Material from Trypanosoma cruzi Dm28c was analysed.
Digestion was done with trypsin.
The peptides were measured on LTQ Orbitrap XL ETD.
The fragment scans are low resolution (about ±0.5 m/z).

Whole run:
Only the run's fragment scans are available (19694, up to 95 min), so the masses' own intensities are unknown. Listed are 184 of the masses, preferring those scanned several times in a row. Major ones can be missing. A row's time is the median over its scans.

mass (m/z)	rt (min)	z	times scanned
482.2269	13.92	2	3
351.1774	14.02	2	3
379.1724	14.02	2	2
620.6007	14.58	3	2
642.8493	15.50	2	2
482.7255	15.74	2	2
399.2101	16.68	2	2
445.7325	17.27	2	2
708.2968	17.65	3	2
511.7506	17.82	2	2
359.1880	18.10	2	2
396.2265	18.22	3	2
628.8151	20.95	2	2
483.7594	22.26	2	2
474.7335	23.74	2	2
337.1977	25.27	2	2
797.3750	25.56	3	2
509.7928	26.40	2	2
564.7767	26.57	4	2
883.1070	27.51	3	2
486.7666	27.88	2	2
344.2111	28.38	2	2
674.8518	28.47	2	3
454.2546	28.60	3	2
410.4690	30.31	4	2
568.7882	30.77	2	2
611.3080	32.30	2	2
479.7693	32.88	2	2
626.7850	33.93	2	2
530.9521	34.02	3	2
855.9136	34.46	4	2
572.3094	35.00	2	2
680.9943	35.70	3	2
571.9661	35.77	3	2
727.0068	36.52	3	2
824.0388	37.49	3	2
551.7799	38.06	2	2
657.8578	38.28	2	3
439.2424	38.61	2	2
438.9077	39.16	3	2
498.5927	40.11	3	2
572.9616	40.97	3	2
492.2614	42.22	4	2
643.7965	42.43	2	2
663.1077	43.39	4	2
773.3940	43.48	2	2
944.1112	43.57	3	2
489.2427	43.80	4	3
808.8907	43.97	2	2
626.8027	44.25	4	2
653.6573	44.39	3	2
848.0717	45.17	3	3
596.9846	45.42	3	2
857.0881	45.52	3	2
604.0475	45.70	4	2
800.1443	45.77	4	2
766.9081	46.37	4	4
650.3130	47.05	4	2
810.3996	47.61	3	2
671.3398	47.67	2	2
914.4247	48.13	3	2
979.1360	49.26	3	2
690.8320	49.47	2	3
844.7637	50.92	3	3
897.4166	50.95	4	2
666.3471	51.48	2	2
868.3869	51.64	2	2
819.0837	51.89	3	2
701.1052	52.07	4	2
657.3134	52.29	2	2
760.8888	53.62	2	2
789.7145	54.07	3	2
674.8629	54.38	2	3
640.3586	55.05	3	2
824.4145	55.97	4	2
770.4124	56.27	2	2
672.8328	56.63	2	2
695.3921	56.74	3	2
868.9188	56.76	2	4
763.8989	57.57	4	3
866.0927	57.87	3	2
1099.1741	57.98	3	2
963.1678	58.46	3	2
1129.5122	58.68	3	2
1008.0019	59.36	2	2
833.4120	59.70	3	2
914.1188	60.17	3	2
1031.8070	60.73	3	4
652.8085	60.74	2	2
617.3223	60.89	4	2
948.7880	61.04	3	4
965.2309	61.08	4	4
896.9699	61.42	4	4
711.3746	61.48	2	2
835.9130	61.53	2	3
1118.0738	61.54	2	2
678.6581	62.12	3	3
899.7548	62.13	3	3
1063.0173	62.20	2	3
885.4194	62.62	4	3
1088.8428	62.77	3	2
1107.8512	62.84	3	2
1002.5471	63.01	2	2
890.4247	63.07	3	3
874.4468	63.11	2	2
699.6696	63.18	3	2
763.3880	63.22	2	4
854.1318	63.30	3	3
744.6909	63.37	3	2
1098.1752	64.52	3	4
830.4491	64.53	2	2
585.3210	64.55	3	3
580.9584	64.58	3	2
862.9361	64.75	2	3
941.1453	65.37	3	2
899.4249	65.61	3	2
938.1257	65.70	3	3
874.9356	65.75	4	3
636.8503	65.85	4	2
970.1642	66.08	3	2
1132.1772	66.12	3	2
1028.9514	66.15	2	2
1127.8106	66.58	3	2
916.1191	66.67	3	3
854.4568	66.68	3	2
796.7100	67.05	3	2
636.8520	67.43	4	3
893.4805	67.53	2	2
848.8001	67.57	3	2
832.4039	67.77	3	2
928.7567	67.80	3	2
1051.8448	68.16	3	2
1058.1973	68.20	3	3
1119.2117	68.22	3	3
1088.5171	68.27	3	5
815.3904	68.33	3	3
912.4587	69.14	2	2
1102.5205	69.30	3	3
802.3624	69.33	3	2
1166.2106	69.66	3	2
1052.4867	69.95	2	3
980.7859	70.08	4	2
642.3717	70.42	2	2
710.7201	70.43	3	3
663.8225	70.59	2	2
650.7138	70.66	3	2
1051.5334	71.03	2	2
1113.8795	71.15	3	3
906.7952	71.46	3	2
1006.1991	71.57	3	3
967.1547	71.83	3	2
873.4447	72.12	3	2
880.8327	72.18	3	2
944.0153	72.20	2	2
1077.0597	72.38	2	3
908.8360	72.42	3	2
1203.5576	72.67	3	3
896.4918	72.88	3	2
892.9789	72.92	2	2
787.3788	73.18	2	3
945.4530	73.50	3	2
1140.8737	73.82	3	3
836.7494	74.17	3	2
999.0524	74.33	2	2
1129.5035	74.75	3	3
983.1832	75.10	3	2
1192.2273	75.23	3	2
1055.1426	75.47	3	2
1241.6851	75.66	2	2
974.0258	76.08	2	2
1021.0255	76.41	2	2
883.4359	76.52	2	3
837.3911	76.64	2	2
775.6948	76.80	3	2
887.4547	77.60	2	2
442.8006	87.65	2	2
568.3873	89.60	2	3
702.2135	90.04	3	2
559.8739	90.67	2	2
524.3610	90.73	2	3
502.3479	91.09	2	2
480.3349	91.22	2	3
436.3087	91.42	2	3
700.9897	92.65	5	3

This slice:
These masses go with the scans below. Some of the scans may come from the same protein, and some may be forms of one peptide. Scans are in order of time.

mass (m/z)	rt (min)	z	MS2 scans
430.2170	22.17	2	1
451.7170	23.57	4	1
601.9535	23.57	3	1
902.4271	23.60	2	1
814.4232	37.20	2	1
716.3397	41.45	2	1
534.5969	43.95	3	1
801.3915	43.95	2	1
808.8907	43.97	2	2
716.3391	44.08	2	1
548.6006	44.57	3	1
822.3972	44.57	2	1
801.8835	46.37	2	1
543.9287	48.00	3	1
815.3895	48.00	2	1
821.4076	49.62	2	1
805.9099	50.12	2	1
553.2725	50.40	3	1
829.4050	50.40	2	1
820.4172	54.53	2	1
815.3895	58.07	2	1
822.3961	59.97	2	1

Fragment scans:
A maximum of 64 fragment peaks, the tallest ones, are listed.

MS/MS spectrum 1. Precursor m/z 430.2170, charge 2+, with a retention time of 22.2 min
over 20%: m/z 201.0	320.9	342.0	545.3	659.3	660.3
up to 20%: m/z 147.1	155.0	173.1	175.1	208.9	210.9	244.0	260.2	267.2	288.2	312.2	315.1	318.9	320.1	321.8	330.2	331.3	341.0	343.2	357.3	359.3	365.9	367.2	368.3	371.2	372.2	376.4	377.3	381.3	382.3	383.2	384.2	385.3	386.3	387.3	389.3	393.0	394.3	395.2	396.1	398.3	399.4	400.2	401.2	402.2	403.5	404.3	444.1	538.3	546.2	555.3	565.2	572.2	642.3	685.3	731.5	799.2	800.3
Proposed sequence: AENEQLR
Probability correct: 85%
Fragment matches: 173.1 (a2), 175.1 (y1), 201.0 (b2), 288.2 (y2), 315.1 (b3), 330.2 (y5++), 398.3 (y3-H2O), 444.1 (b4), 545.3 (y4), 546.2 (y4 iso1), 555.3 (b5-NH3), 572.2 (b5), 642.3 (y5-NH3), 659.3 (y5), 660.3 (y5 iso1), 685.3 (b6)

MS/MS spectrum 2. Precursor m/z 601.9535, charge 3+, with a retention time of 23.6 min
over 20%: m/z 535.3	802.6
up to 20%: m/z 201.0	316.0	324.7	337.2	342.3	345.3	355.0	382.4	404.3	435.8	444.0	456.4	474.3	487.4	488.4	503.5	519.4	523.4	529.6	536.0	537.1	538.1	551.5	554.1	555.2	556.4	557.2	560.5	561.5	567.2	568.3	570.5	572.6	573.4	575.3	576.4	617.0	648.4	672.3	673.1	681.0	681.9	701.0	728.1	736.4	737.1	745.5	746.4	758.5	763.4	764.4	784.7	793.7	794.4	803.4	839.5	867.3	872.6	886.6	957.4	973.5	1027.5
Proposed sequence: AENEQLRAEDEDKTR
Probability correct: 99%
Fragment matches: 404.3 (y3), 519.4 (y4), 535.3 (y13+++), 560.5 (y9++), 617.0 (y10++), 648.4 (y5), 681.0 (y11++), 745.5 (y12++), 763.4 (y6), 764.4 (y6 iso1), 802.6 (y13++)

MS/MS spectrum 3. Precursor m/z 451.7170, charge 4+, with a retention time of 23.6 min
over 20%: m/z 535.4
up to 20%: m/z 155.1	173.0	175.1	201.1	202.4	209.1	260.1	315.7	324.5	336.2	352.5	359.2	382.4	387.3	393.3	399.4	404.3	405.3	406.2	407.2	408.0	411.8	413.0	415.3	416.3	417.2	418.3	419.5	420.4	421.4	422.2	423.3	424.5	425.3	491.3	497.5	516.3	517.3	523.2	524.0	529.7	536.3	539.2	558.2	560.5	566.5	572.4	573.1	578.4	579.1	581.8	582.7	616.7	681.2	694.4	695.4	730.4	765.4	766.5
Proposed sequence: AENEQLRAEDEDKTR
Probability correct: 99%
Fragment matches: 173.0 (a2), 201.1 (b2), 387.3 (y3-NH3), 411.8 (y10+++), 535.4 (y13+++), 572.4 (b5 or y14-H2O+++), 681.2 (y11++)

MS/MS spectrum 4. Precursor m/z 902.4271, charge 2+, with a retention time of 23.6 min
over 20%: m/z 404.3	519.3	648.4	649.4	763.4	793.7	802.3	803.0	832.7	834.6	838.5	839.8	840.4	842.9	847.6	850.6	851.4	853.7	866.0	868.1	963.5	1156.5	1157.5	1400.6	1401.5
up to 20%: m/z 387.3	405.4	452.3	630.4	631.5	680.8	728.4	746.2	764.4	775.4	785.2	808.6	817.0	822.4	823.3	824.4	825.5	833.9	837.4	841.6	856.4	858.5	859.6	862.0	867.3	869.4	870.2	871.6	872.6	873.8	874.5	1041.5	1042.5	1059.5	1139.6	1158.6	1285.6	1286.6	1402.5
Same neutral mass as scan 2, at another charge and at about the same time. The peaks in common include scan 2's y3, y4, y5, y6 and y13++.
Proposed sequence: AENEQLRAEDEDKTR
Probability correct: 99%
Fragment matches: 387.3 (y3-NH3), 404.3 (y3), 405.4 (y3 iso1), 519.3 (y4), 630.4 (y5-H2O), 631.5 (y5-H2O iso1), 648.4 (y5), 649.4 (y5 iso1), 763.4 (y6), 764.4 (y6 iso1), 802.3 (y13++), 824.4 (b7-NH3), 963.5 (y8), 1041.5 (b9), 1042.5 (b9 iso1), 1139.6 (b10-NH3), 1156.5 (b10), 1157.5 (b10 iso1), 1285.6 (b11), 1286.6 (b11 iso1), 1400.6 (b12), 1401.5 (b12 iso1)

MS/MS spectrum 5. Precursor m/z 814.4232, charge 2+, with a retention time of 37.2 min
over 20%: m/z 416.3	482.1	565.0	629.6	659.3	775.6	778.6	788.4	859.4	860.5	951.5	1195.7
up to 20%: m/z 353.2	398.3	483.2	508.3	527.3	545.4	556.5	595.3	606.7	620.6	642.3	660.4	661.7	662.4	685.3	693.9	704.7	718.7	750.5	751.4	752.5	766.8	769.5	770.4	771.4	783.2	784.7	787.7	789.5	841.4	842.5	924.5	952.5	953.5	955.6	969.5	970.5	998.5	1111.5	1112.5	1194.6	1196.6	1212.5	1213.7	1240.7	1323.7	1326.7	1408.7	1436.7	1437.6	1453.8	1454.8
Compared with scan 1, this peptide measures about 768.41 Da heavier. Recurring here: scan 1's y4 and y5. Moved by the same mass: scan 1's b2 to 969.5 (b8 here), b4 to 1212.5 (b10 here), b6 to 1453.8 (b12 here).
Proposed sequence: QLEELRAENEQLR
Probability correct: 99%
Fragment matches: 353.2 (b3-H2O), 398.3 (y3-H2O), 416.3 (y3), 508.3 (y8++), 527.3 (y4-H2O), 545.4 (y4), 565.0 (y9++), 595.3 (b5-H2O), 629.6 (y10++), 642.3 (y5-NH3), 659.3 (y5), 660.4 (y5 iso1), 693.9 (y11++), 750.5 (y12++), 751.4 (b6-H2O), 769.5 (b6), 770.4 (y6-H2O), 788.4 (y6), 789.5 (y6 iso1), 841.4 (y7-H2O), 842.5 (y7-H2O iso1), 859.4 (y7), 860.5 (y7 iso1), 951.5 (b8-H2O), 969.5 (b8), 970.5 (b8 iso1), 998.5 (y8-NH3), 1194.6 (b10-H2O), 1212.5 (b10), 1213.7 (b10 iso1), 1240.7 (y10-NH3), 1323.7 (b11-NH3), 1436.7 (b12-NH3), 1437.6 (b12-NH3 iso1), 1453.8 (b12), 1454.8 (b12 iso1)

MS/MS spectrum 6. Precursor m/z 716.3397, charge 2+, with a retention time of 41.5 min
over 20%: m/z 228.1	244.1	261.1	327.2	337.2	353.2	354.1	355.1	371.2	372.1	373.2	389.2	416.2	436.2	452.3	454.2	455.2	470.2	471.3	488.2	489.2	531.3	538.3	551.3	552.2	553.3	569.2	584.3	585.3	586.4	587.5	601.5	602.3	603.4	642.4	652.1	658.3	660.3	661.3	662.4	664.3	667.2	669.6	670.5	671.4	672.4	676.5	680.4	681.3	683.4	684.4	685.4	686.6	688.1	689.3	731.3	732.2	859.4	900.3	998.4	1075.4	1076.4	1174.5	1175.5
Proposed sequence: QEVSEQAEDLQR
Probability correct: 99%
Fragment matches: 416.2 (y3), 531.3 (y4), 538.3 (y9++), 660.3 (y5), 731.3 (y6), 732.2 (y6 iso1), 859.4 (y7), 998.4 (b9-H2O), 1075.4 (y9), 1076.4 (y9 iso1), 1174.5 (y10)

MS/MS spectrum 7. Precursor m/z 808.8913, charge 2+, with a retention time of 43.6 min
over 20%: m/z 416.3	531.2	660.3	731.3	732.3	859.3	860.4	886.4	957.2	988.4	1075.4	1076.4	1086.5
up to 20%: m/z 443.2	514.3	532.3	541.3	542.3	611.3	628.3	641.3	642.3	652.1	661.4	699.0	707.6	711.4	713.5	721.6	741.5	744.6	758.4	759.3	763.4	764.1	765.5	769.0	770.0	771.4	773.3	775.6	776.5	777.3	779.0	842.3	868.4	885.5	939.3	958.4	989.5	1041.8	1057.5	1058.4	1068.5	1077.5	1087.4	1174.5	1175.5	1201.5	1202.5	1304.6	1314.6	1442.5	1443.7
Against scan 6, this peptide measures about 185.10 Da heavier. Recurring here: that scan's y3, y4, y5, y6, y7, y9 and y10.
Proposed sequence: ALQ[Deamidated]EVSEQAEDLQR
Probability correct: 95%
Fragment matches: 416.3 (y3), 443.2 (b4), 514.3 (a5), 531.2 (y4), 532.3 (y4 iso1), 542.3 (b5), 611.3 (b6-H2O), 660.3 (y5), 661.4 (y5 iso1), 731.3 (y6), 732.3 (y6 iso1), 758.4 (b7), 773.3 (y13++), 842.3 (y7-NH3), 859.3 (y7), 860.4 (y7 iso1), 868.4 (b8-H2O), 886.4 (b8), 988.4 (y8), 989.5 (y8 iso1), 1057.5 (y9-H2O), 1068.5 (b10-H2O), 1075.4 (y9), 1076.4 (y9 iso1), 1086.5 (b10), 1087.4 (b10 iso1), 1174.5 (y10), 1175.5 (y10 iso1), 1201.5 (b11), 1202.5 (b11 iso1), 1314.6 (b12), 1442.5 (b13)

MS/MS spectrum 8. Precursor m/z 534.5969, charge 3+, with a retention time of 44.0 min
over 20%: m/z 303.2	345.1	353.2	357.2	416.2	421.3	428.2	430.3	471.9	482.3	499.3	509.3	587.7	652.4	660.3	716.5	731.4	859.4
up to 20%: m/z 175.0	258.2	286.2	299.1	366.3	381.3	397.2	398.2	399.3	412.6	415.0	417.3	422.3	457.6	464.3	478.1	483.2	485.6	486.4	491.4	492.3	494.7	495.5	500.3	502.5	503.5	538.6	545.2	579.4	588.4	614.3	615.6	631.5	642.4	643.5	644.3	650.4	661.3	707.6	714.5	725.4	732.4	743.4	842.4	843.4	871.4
Against scan 6, the neutral mass is about 170.10 Da heavier. Recurring here: scan 6's y3, y5, y6 and y7.
Proposed sequence: GLQEVSEQAEDLQR
Probability correct: 99%
Fragment matches: 175.0 (y1), 286.2 (y2-NH3), 299.1 (b3), 303.2 (y2), 366.3 (y6++), 416.2 (y3), 417.3 (y3 iso1), 428.2 (b4), 430.3 (y7++), 471.9 (b9++), 494.7 (y8++), 499.3 (a5), 509.3 (b5-H2O), 587.7 (y10++), 614.3 (b6), 650.4 (b12++), 652.4 (y11++), 660.3 (y5), 661.3 (y5 iso1), 714.5 (b13++), 716.5 (y12++), 731.4 (y6), 732.4 (y6 iso1), 743.4 (b7), 842.4 (y7-NH3), 859.4 (y7), 871.4 (b8)

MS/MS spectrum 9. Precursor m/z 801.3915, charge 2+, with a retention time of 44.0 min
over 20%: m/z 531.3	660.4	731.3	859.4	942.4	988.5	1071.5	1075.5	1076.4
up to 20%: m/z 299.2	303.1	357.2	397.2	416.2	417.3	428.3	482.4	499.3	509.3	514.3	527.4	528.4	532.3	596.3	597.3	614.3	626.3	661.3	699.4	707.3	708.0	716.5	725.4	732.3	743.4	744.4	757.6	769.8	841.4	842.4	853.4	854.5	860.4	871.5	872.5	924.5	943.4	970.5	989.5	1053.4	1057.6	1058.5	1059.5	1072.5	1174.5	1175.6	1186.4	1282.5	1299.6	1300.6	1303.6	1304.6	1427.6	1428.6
Same neutral mass as scan 8, at another charge and at about the same time. Recurring here: scan 8's b7, b8, y2, y3, y5, y6, y7 and y12++.
Proposed sequence: GLQEVSEQAEDLQR
Probability correct: 99%
Fragment matches: 299.2 (b3), 303.1 (y2), 416.2 (y3), 417.3 (y3 iso1), 428.3 (b4), 499.3 (a5), 509.3 (b5-H2O), 514.3 (y4-NH3), 527.4 (b5), 528.4 (b5 iso1), 531.3 (y4), 532.3 (y4 iso1), 596.3 (b6-H2O), 597.3 (b6-NH3), 614.3 (b6), 660.4 (y5), 661.3 (y5 iso1), 716.5 (y12++), 725.4 (b7-H2O), 731.3 (y6), 732.3 (y6 iso1), 743.4 (b7), 744.4 (b7 iso1), 841.4 (y7-H2O), 842.4 (y7-NH3), 853.4 (b8-H2O), 859.4 (y7), 860.4 (y7 iso1), 871.5 (b8), 872.5 (b8 iso1), 924.5 (b9-H2O), 942.4 (b9), 943.4 (b9 iso1), 970.5 (y8-H2O), 988.5 (y8), 989.5 (y8 iso1), 1053.4 (b10-H2O), 1057.6 (y9-H2O), 1058.5 (y9-NH3), 1059.5 (y9-NH3 iso1), 1071.5 (b10), 1072.5 (b10 iso1), 1075.5 (y9), 1076.4 (y9 iso1), 1174.5 (y10), 1175.6 (y10 iso1), 1186.4 (b11), 1282.5 (b12-NH3), 1299.6 (b12), 1303.6 (y11), 1304.6 (y11 iso1), 1427.6 (b13)

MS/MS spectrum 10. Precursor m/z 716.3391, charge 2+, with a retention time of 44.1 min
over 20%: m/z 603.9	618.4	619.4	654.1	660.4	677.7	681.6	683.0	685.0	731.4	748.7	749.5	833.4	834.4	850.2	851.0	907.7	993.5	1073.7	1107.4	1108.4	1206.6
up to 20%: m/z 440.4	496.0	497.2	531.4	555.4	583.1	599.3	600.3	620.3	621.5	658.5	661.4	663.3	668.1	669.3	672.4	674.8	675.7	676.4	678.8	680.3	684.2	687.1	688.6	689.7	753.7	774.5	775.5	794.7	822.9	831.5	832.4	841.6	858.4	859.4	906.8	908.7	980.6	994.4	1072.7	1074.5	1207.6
Same precursor as scan 6, but 3 min later. Recurring here: scan 6's y4, y5, y6 and y7.
Proposed sequence: QEVSEQAEDLQR
Probability correct: 70%
Fragment matches: 531.4 (y4), 555.4 (b5-H2O), 660.4 (y5), 661.4 (y5 iso1), 731.4 (y6), 859.4 (y7)

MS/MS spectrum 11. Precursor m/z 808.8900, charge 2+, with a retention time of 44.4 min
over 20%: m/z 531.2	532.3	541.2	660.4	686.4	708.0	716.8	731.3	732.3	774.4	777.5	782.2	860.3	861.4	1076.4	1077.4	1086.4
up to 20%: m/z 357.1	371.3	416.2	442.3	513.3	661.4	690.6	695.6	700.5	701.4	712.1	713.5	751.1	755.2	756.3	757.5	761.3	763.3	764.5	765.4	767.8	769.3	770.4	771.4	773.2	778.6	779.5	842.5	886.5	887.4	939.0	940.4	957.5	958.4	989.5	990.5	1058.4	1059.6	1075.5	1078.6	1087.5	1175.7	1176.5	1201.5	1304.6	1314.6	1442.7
The same precursor as scan 7. A modification may sit on another residue here, which would move the fragments between the two sites. Recurring here: that scan's b10, b11, b12, b13, y3, y4, y5 and y6.
Proposed sequence: ALQEVSEQ[Deamidated]AEDLQR
Probability correct: 99%
Fragment matches: 416.2 (y3), 442.3 (b4), 513.3 (a5 or y4-H2O), 531.2 (y4), 541.2 (b5), 660.4 (y5), 661.4 (y5 iso1), 708.0 (y12-H2O++), 716.8 (y12++), 731.3 (y6), 860.3 (y7), 861.4 (y7 iso1), 886.5 (b8), 940.4 (b9-NH3), 957.5 (b9), 989.5 (y8), 1058.4 (y9-H2O or a10), 1076.4 (y9), 1077.4 (y9 iso1), 1086.4 (b10), 1087.5 (b10 iso1), 1201.5 (b11), 1304.6 (y11), 1314.6 (b12), 1442.7 (b13)

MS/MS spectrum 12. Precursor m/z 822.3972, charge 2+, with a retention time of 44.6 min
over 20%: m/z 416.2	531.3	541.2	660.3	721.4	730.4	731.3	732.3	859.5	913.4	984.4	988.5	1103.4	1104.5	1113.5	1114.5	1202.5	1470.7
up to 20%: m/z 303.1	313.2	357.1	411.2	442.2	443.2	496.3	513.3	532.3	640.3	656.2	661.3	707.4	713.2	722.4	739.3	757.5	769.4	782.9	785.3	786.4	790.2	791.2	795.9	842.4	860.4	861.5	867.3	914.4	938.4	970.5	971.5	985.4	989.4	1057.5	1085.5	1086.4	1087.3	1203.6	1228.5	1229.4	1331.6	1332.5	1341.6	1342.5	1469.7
Against scan 7, the neutral mass is about 27.01 Da heavier. Shared peaks include that scan's y3, y4, y5, y6, y7 and y8. Moved by the same mass: scan 7's b7 to 785.3, b8 to 913.4, b10 to 1113.5, b11 to 1228.5, b12 to 1341.6.
Proposed sequence: ALQEVS[Formyl]EQAEDLQR
Probability correct: 90%
Fragment matches: 303.1 (y2), 313.2 (b3), 416.2 (y3), 442.2 (b4), 443.2 (b4 iso1), 531.3 (y4), 532.3 (y4 iso1), 541.2 (b5), 656.2 (b6), 660.3 (y5), 661.3 (y5 iso1), 721.4 (y12-H2O++), 730.4 (y12++), 731.3 (y6), 732.3 (y6 iso1), 785.3 (b7), 842.4 (y7-NH3), 859.5 (y7), 860.4 (y7 iso1), 913.4 (b8), 914.4 (b8 iso1), 970.5 (y8-H2O), 984.4 (b9), 985.4 (b9 iso1), 988.5 (y8), 989.4 (y8 iso1), 1085.5 (y9-H2O or a10), 1086.4 (y9-NH3), 1087.3 (y9-NH3 iso1), 1103.4 (y9), 1104.5 (y9 iso1), 1113.5 (b10), 1114.5 (b10 iso1), 1202.5 (y10), 1203.6 (y10 iso1), 1228.5 (b11), 1229.4 (b11 iso1), 1331.6 (y11), 1332.5 (y11 iso1), 1341.6 (b12), 1342.5 (b12 iso1), 1469.7 (b13)

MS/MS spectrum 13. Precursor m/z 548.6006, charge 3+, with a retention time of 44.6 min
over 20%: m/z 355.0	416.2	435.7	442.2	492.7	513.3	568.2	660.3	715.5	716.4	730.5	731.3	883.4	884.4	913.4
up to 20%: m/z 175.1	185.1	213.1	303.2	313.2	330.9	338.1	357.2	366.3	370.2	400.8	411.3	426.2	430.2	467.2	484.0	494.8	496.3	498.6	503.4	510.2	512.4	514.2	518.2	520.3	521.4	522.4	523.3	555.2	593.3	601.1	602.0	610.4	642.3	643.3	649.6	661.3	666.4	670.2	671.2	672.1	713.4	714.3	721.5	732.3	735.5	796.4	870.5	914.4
The same neutral mass as scan 12, in a different charge state and at about the same time. Shared peaks include that scan's b3, b4, b8, y2, y3, y5, y6 and y12++.
Proposed sequence: ALQEVS[Formyl]EQAEDLQR
Probability correct: 85%
Fragment matches: 175.1 (y1), 185.1 (b2), 303.2 (y2), 313.2 (b3), 366.3 (y6++), 416.2 (y3), 430.2 (y7++), 442.2 (b4), 492.7 (b9++), 494.8 (y8++), 513.3 (y4-H2O or a5), 523.3 (b5-H2O), 602.0 (y10++), 642.3 (y5-H2O), 660.3 (y5), 661.3 (y5 iso1), 666.4 (y11++), 730.5 (y12++), 731.3 (y6), 732.3 (y6 iso1), 735.5 (b13++), 913.4 (b8), 914.4 (b8 iso1)

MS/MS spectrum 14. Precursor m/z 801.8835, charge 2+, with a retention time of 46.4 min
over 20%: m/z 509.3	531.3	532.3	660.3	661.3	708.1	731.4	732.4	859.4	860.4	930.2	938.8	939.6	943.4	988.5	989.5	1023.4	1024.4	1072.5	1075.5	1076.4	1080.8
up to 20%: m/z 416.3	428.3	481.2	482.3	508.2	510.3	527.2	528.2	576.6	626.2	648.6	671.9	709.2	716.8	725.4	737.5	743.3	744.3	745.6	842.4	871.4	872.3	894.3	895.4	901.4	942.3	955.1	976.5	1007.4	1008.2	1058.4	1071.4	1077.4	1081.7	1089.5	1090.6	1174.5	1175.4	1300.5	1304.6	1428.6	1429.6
Against scan 8, this peptide measures about 0.98 Da heavier. Recurring here: that scan's b4, b7, y3, y5 and y6.
Proposed sequence: GLQEVSEQ[Deamidated]AEDLQR
Probability correct: 95%
Fragment matches: 416.3 (y3), 428.3 (b4), 509.3 (b5-H2O), 527.2 (b5), 531.3 (y4), 660.3 (y5), 725.4 (b7-H2O), 731.4 (y6), 743.3 (b7), 842.4 (y7-H2O), 860.4 (y7), 943.4 (b9), 989.5 (y8), 1058.4 (y9-H2O), 1072.5 (b10), 1076.4 (y9), 1077.4 (y9 iso1), 1175.4 (y10), 1300.5 (b12), 1304.6 (y11), 1428.6 (b13), 1429.6 (b13 iso1)

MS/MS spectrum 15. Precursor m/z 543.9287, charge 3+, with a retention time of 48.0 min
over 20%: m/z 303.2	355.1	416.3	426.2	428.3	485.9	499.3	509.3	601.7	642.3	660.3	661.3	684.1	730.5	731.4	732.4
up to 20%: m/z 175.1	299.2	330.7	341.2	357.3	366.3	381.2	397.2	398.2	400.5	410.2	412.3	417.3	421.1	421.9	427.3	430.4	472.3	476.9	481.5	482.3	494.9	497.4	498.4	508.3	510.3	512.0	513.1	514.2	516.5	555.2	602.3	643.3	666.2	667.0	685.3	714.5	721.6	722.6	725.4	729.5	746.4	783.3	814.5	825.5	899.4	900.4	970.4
Against scan 8, the neutral mass is about 28.00 Da heavier. Shared peaks include that scan's y1, y2, y3, y5, y6, y6++, y7++ and y8++. Shifted by that mass, divided by the ion's charge: that scan's b6 to 642.3, b8 to 899.4, b9++ to 485.9, y11++ to 666.2, y12++ to 730.5.
Proposed sequence: GLQEVS[Formyl]EQAEDLQR
Probability correct: 85%
Fragment matches: 175.1 (y1), 299.2 (b3), 303.2 (y2), 330.7 (y5++), 366.3 (y6++), 398.2 (y3-H2O), 410.2 (b4-H2O), 416.3 (y3), 417.3 (y3 iso1), 428.3 (b4), 430.4 (y7++), 485.9 (b9++), 494.9 (y8++), 499.3 (a5), 509.3 (b5-H2O), 514.2 (y4-NH3), 642.3 (b6), 660.3 (y5), 661.3 (y5 iso1), 666.2 (y11++), 730.5 (y12++), 731.4 (y6), 732.4 (y6 iso1), 899.4 (b8), 900.4 (b8 iso1), 970.4 (b9)

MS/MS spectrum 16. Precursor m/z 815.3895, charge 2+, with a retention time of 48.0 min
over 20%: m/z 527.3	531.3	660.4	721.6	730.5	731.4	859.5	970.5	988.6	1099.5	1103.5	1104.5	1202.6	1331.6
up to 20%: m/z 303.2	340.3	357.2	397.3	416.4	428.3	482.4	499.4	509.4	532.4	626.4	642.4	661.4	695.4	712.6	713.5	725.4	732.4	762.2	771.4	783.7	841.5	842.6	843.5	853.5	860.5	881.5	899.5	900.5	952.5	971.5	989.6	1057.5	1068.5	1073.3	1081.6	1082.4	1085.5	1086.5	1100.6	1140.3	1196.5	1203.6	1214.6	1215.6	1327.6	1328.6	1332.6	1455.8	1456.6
The same neutral mass as scan 15, at another charge and at about the same time. The peaks in common include scan 15's b4, b8, b9, y2, y3, y5, y6 and y12++.
Proposed sequence: GLQEVS[Formyl]EQAEDLQR
Probability correct: 90%
Fragment matches: 303.2 (y2), 416.4 (y3), 428.3 (b4), 499.4 (a5), 509.4 (b5-H2O), 527.3 (b5), 531.3 (y4), 532.4 (y4 iso1), 660.4 (y5), 661.4 (y5 iso1), 713.5 (y6-H2O), 721.6 (y12-H2O++), 730.5 (y12++), 731.4 (y6), 732.4 (y6 iso1), 771.4 (b7), 841.5 (y7-H2O), 842.6 (y7-NH3), 843.5 (y7-NH3 iso1), 859.5 (y7), 860.5 (y7 iso1), 881.5 (b8-H2O), 899.5 (b8), 900.5 (b8 iso1), 952.5 (b9-H2O), 970.5 (b9), 988.6 (y8), 989.6 (y8 iso1), 1081.6 (b10-H2O), 1085.5 (y9-H2O), 1086.5 (y9-NH3), 1099.5 (b10), 1100.6 (b10 iso1), 1103.5 (y9), 1104.5 (y9 iso1), 1196.5 (b11-H2O), 1202.6 (y10), 1203.6 (y10 iso1), 1214.6 (b11), 1215.6 (b11 iso1), 1327.6 (b12), 1328.6 (b12 iso1), 1331.6 (y11), 1332.6 (y11 iso1), 1455.8 (b13), 1456.6 (b13 iso1)

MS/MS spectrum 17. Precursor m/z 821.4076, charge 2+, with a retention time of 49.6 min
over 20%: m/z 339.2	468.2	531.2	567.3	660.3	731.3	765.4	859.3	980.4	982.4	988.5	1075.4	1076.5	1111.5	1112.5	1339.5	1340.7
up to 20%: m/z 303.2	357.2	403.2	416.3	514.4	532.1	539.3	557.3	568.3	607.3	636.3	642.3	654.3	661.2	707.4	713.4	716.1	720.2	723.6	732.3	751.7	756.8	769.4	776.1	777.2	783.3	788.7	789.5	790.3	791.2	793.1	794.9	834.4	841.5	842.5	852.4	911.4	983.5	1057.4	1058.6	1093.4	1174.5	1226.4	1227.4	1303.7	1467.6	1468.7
Against scan 12, this peptide measures about 1.98 Da lighter. Shared peaks include scan 12's y2, y3, y4, y5, y6, y7 and y8.
Proposed sequence: [Delta:H(2)C(2)]-ALQEVSEQAEDLQR
Probability correct: 90%
Fragment matches: 303.2 (y2), 339.2 (b3), 416.3 (y3), 468.2 (b4), 531.2 (y4), 532.1 (y4 iso1), 539.3 (a5), 567.3 (b5), 568.3 (b5 iso1), 636.3 (b6-H2O), 642.3 (y5-H2O), 654.3 (b6), 660.3 (y5), 661.2 (y5 iso1), 707.4 (y12-H2O++), 713.4 (y6-H2O), 731.3 (y6), 732.3 (y6 iso1), 765.4 (b7-H2O), 783.3 (b7), 841.5 (y7-H2O), 859.3 (y7), 911.4 (b8), 982.4 (b9), 983.5 (b9 iso1), 988.5 (y8), 1057.4 (y9-H2O), 1058.6 (y9-H2O iso1), 1075.4 (y9), 1076.5 (y9 iso1), 1093.4 (b10-H2O), 1111.5 (b10), 1112.5 (b10 iso1), 1174.5 (y10), 1226.4 (b11), 1227.4 (b11 iso1), 1303.7 (y11), 1339.5 (b12), 1340.7 (b12 iso1), 1467.6 (b13), 1468.7 (b13 iso1)

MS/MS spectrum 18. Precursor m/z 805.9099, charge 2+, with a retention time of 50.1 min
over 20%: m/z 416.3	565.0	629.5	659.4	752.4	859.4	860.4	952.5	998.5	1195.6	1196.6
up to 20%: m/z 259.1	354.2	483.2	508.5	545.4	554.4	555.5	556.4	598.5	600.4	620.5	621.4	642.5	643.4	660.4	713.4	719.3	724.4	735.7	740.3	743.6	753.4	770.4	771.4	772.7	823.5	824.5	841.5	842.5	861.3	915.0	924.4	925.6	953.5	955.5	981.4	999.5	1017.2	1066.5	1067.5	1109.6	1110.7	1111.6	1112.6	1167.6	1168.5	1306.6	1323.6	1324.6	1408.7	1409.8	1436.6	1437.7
Compared with scan 5, this peptide measures about 17.03 Da lighter. The peaks in common include scan 5's y3, y4, y5, y7, y8++, y9++ and y10++. Shifted by that mass: that scan's b6 to 752.4, b8 to 952.5, b10 to 1195.6, b12 to 1436.6.
Proposed sequence: [Gln->pyro-Glu]-QLEELRAENEQLR
Probability correct: 99%
Fragment matches: 354.2 (b3), 416.3 (y3), 483.2 (b4), 508.5 (y8++), 545.4 (y4), 565.0 (y9++), 620.5 (y10-H2O++), 629.5 (y10++), 659.4 (y5), 660.4 (y5 iso1), 724.4 (a6), 752.4 (b6), 753.4 (b6 iso1), 770.4 (y6-H2O), 771.4 (y6-NH3), 823.5 (b7), 841.5 (y7-H2O), 842.5 (y7-NH3), 859.4 (y7), 860.4 (y7 iso1), 952.5 (b8), 953.5 (b8 iso1), 998.5 (y8-NH3), 999.5 (y8-NH3 iso1), 1066.5 (b9), 1067.5 (b9 iso1), 1111.6 (y9-NH3), 1112.6 (y9-NH3 iso1), 1167.6 (a10), 1195.6 (b10), 1196.6 (b10 iso1), 1306.6 (b11-NH3), 1323.6 (b11), 1324.6 (b11 iso1), 1408.7 (a12), 1436.6 (b12), 1437.7 (b12 iso1)

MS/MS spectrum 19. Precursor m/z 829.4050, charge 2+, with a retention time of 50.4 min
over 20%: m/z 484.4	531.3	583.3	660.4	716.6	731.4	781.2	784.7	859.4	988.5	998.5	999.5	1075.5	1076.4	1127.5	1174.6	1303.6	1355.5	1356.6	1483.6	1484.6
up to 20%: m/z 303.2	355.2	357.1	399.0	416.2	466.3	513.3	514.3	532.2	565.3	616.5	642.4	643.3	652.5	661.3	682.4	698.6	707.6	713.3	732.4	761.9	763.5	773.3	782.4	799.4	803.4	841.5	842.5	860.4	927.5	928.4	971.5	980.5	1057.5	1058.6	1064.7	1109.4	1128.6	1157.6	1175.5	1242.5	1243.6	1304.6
Relative to scan 13, the neutral mass is about 14.02 Da heavier. The peaks in common include scan 13's y2, y3, y5 and y6. Moved by the same mass: scan 13's b8 to 927.5.
Proposed sequence: [Acetyl]-ALQEVSEQAEDLQR
Probability correct: 90%
Fragment matches: 303.2 (y2), 355.2 (b3), 416.2 (y3), 466.3 (b4-H2O), 484.4 (b4), 513.3 (y4-H2O), 531.3 (y4), 532.2 (y4 iso1), 565.3 (b5-H2O), 583.3 (b5), 642.4 (a6), 652.5 (y11++ or b6-H2O), 660.4 (y5), 661.3 (y5 iso1), 713.3 (y6-H2O), 716.6 (y12++), 731.4 (y6), 732.4 (y6 iso1), 799.4 (b7), 859.4 (y7), 860.4 (y7 iso1), 927.5 (b8), 928.4 (b8 iso1), 971.5 (y8-NH3), 980.5 (b9-H2O), 988.5 (y8), 998.5 (b9), 999.5 (b9 iso1), 1057.5 (y9-H2O), 1058.6 (y9-H2O iso1), 1075.5 (y9), 1076.4 (y9 iso1), 1127.5 (b10), 1128.6 (b10 iso1), 1174.6 (y10), 1175.5 (y10 iso1), 1242.5 (b11), 1243.6 (b11 iso1), 1303.6 (y11), 1304.6 (y11 iso1), 1355.5 (b12), 1356.6 (b12 iso1), 1483.6 (b13), 1484.6 (b13 iso1)

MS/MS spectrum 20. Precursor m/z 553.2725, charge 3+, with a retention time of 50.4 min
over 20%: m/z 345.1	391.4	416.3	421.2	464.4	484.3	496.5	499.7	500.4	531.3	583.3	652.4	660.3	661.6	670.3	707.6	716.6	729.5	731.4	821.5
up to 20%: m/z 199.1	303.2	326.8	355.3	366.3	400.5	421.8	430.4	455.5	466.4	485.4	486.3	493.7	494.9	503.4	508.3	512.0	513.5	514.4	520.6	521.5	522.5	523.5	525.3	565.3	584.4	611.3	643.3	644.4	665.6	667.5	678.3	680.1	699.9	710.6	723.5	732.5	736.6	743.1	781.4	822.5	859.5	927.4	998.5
The same neutral mass as scan 19, in a different charge state and at about the same time. Shared peaks include that scan's b9, y2, y3, y4, y5, y6, y7 and y12++.
Proposed sequence: [Acetyl]-ALQEVSEQAEDLQR
Probability correct: 80%
Fragment matches: 303.2 (y2), 391.4 (b7-H2O++), 416.3 (y3), 430.4 (y7++), 464.4 (b8++), 484.3 (b4), 494.9 (y8++), 499.7 (b9++), 531.3 (y4), 565.3 (b5-H2O), 583.3 (b5), 584.4 (b5 iso1), 643.3 (y5-NH3 or y11-H2O++), 652.4 (y11++ or b6-H2O), 660.3 (y5), 670.3 (b6), 678.3 (b12++), 716.6 (y12++), 731.4 (y6), 732.5 (y6 iso1), 781.4 (b7-H2O), 859.5 (y7), 927.4 (b8), 998.5 (b9)

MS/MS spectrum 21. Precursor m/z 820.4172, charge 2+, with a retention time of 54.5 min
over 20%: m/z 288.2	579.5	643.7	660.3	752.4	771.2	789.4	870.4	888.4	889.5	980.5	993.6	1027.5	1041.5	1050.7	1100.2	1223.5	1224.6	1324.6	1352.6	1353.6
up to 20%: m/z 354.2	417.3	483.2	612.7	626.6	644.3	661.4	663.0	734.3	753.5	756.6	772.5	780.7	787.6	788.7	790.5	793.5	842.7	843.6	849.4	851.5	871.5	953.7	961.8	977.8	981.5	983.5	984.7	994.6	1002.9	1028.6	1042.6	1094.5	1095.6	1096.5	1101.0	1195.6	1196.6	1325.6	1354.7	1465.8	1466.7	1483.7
Proposed sequence: [Gln->pyro-Glu]-QLEELRVENEELR
Probability correct: 99%
Fragment matches: 288.2 (y2), 354.2 (b3), 417.3 (y3), 483.2 (b4), 579.5 (y9++), 643.7 (y10++), 660.3 (y5), 661.4 (y5 iso1), 734.3 (b6-H2O), 752.4 (b6), 753.5 (b6 iso1), 789.4 (y6), 790.5 (y6 iso1), 851.5 (b7), 888.4 (y7), 889.5 (y7 iso1), 980.5 (b8), 981.5 (b8 iso1), 1027.5 (y8-NH3), 1028.6 (y8-NH3 iso1), 1094.5 (b9), 1095.6 (b9 iso1), 1195.6 (a10), 1223.5 (b10), 1224.6 (b10 iso1), 1324.6 (a11), 1352.6 (b11), 1353.6 (b11 iso1), 1465.8 (b12), 1466.7 (b12 iso1)

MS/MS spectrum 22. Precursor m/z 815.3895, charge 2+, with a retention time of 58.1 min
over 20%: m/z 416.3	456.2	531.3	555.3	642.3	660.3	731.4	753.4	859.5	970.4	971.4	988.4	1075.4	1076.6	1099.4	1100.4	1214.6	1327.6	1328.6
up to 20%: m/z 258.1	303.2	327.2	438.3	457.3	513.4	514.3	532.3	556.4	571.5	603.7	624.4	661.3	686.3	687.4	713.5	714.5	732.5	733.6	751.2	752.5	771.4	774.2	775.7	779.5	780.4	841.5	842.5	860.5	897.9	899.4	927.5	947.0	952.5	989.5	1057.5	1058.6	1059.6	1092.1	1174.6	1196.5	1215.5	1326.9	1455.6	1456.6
Same precursor as scan 16, but 10 min later. A modification may sit on another residue here, which would move the fragments between the two sites. Shared peaks include that scan's b13, y2, y3, y4, y5, y6, y7 and y8.
Proposed sequence: [Formyl]-GLQEVSEQAEDLQR
Probability correct: 90%
Fragment matches: 303.2 (y2), 327.2 (b3), 416.3 (y3), 438.3 (b4-H2O), 456.2 (b4), 457.3 (b4 iso1), 531.3 (y4), 532.3 (y4 iso1), 555.3 (b5), 556.4 (b5 iso1), 624.4 (b6-H2O), 642.3 (b6), 660.3 (y5), 661.3 (y5 iso1), 713.5 (y6-H2O), 714.5 (y6-NH3), 731.4 (y6), 732.5 (y6 iso1), 753.4 (b7-H2O), 771.4 (b7), 841.5 (y7-H2O), 842.5 (y7-NH3), 859.5 (y7), 860.5 (y7 iso1), 899.4 (b8), 952.5 (b9-H2O), 970.4 (b9), 971.4 (b9 iso1), 988.4 (y8), 989.5 (y8 iso1), 1057.5 (y9-H2O), 1058.6 (y9-H2O iso1), 1075.4 (y9), 1076.6 (y9 iso1), 1099.4 (b10), 1100.4 (b10 iso1), 1174.6 (y10), 1196.5 (b11-H2O), 1214.6 (b11), 1215.5 (b11 iso1), 1327.6 (b12), 1328.6 (b12 iso1), 1455.6 (b13), 1456.6 (b13 iso1)

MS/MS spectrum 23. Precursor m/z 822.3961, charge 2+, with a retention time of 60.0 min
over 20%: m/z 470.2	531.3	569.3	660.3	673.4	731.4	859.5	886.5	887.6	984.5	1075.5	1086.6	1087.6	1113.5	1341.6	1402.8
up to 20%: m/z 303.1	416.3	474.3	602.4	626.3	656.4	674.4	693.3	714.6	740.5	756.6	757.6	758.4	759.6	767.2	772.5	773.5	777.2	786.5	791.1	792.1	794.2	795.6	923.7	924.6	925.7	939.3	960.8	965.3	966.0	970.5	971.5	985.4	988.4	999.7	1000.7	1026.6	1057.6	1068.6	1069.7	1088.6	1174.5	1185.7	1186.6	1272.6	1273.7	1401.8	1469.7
Same precursor as scan 12, but 15 min later. A modification may sit on another residue here, which would move the fragments between the two sites. Recurring here: that scan's b13, y2, y3, y4, y5, y6, y7 and y8.
Proposed sequence: [Formyl]-ALQEVSEQAEDLQR
Probability correct: 90%
Fragment matches: 303.1 (y2), 416.3 (y3), 470.2 (b4), 531.3 (y4), 569.3 (b5), 656.4 (b6), 660.3 (y5), 731.4 (y6), 859.5 (y7), 984.5 (b9), 985.4 (b9 iso1), 988.4 (y8), 1075.5 (y9), 1113.5 (b10), 1174.5 (y10), 1341.6 (b12), 1469.7 (b13)

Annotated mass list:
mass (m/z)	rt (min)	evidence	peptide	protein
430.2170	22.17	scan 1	AENEQLR	Flagellar attachment zone protein 1 conserved domain-containing protein (A0A2V2V4Z1)
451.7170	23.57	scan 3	AENEQLRAEDEDKTR	Flagellar attachment zone protein 1 conserved domain-containing protein (A0A2V2V4Z1)
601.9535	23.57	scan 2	AENEQLRAEDEDKTR	Flagellar attachment zone protein 1 conserved domain-containing protein (A0A2V2V4Z1)
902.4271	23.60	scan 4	AENEQLRAEDEDKTR	Flagellar attachment zone protein 1 conserved domain-containing protein (A0A2V2V4Z1)
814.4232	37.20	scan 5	QLEELRAENEQLR	Flagellar attachment zone protein 1 conserved domain-containing protein (A0A2V2V4Z1)
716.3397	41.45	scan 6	QEVSEQAEDLQR	Flagellar attachment zone protein 1 conserved domain-containing protein (A0A2V2V4Z1)
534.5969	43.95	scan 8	GLQEVSEQAEDLQR	Flagellar attachment zone protein 1 conserved domain-containing protein (A0A2V2V4Z1)
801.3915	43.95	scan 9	GLQEVSEQAEDLQR	Flagellar attachment zone protein 1 conserved domain-containing protein (A0A2V2V4Z1)
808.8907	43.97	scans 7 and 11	ALQEVSEQ[Deamidated]AEDLQR	Flagellar attachment zone protein 1 conserved domain-containing protein (A0A2V2V4Z1)
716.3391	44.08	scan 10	QEVSEQAEDLQR (uncertain)	Flagellar attachment zone protein 1 conserved domain-containing protein (A0A2V2V4Z1), if the peptide is right
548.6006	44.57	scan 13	ALQEVS[Formyl]EQAEDLQR	Flagellar attachment zone protein 1 conserved domain-containing protein (A0A2V2V4Z1)
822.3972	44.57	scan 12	ALQEVS[Formyl]EQAEDLQR	Flagellar attachment zone protein 1 conserved domain-containing protein (A0A2V2V4Z1)
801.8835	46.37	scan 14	GLQEVSEQ[Deamidated]AEDLQR	Flagellar attachment zone protein 1 conserved domain-containing protein (A0A2V2V4Z1)
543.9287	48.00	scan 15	GLQEVS[Formyl]EQAEDLQR	Flagellar attachment zone protein 1 conserved domain-containing protein (A0A2V2V4Z1)
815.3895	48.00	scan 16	GLQEVS[Formyl]EQAEDLQR	Flagellar attachment zone protein 1 conserved domain-containing protein (A0A2V2V4Z1)
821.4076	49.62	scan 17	[Delta:H(2)C(2)]-ALQEVSEQAEDLQR	Flagellar attachment zone protein 1 conserved domain-containing protein (A0A2V2V4Z1)
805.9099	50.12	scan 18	[Gln->pyro-Glu]-QLEELRAENEQLR	Flagellar attachment zone protein 1 conserved domain-containing protein (A0A2V2V4Z1)
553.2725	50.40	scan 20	[Acetyl]-ALQEVSEQAEDLQR (uncertain)	Flagellar attachment zone protein 1 conserved domain-containing protein (A0A2V2V4Z1), if the peptide is right
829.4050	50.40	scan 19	[Acetyl]-ALQEVSEQAEDLQR	Flagellar attachment zone protein 1 conserved domain-containing protein (A0A2V2V4Z1)
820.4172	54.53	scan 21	[Gln->pyro-Glu]-QLEELRVENEELR	Flagellar attachment zone protein 1 conserved domain-containing protein (A0A2V2V4Z1)
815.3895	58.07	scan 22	[Formyl]-GLQEVSEQAEDLQR	Flagellar attachment zone protein 1 conserved domain-containing protein (A0A2V2V4Z1)
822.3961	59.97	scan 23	[Formyl]-ALQEVSEQAEDLQR	Flagellar attachment zone protein 1 conserved domain-containing protein (A0A2V2V4Z1)

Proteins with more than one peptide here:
- Scans 1, 2, 3, 4, 5, 6, 7, 8, 9, 11, 12, 13, 14, 15, 16, 17, 18, 19, 21, 22 and 23: 7 peptides of Flagellar attachment zone protein 1 conserved domain-containing protein (C4B63_49g71, A0A2V2V4Z1). These scans cover residues 565-626 of its 4098 residues. Scans 10 and 20 may belong here too.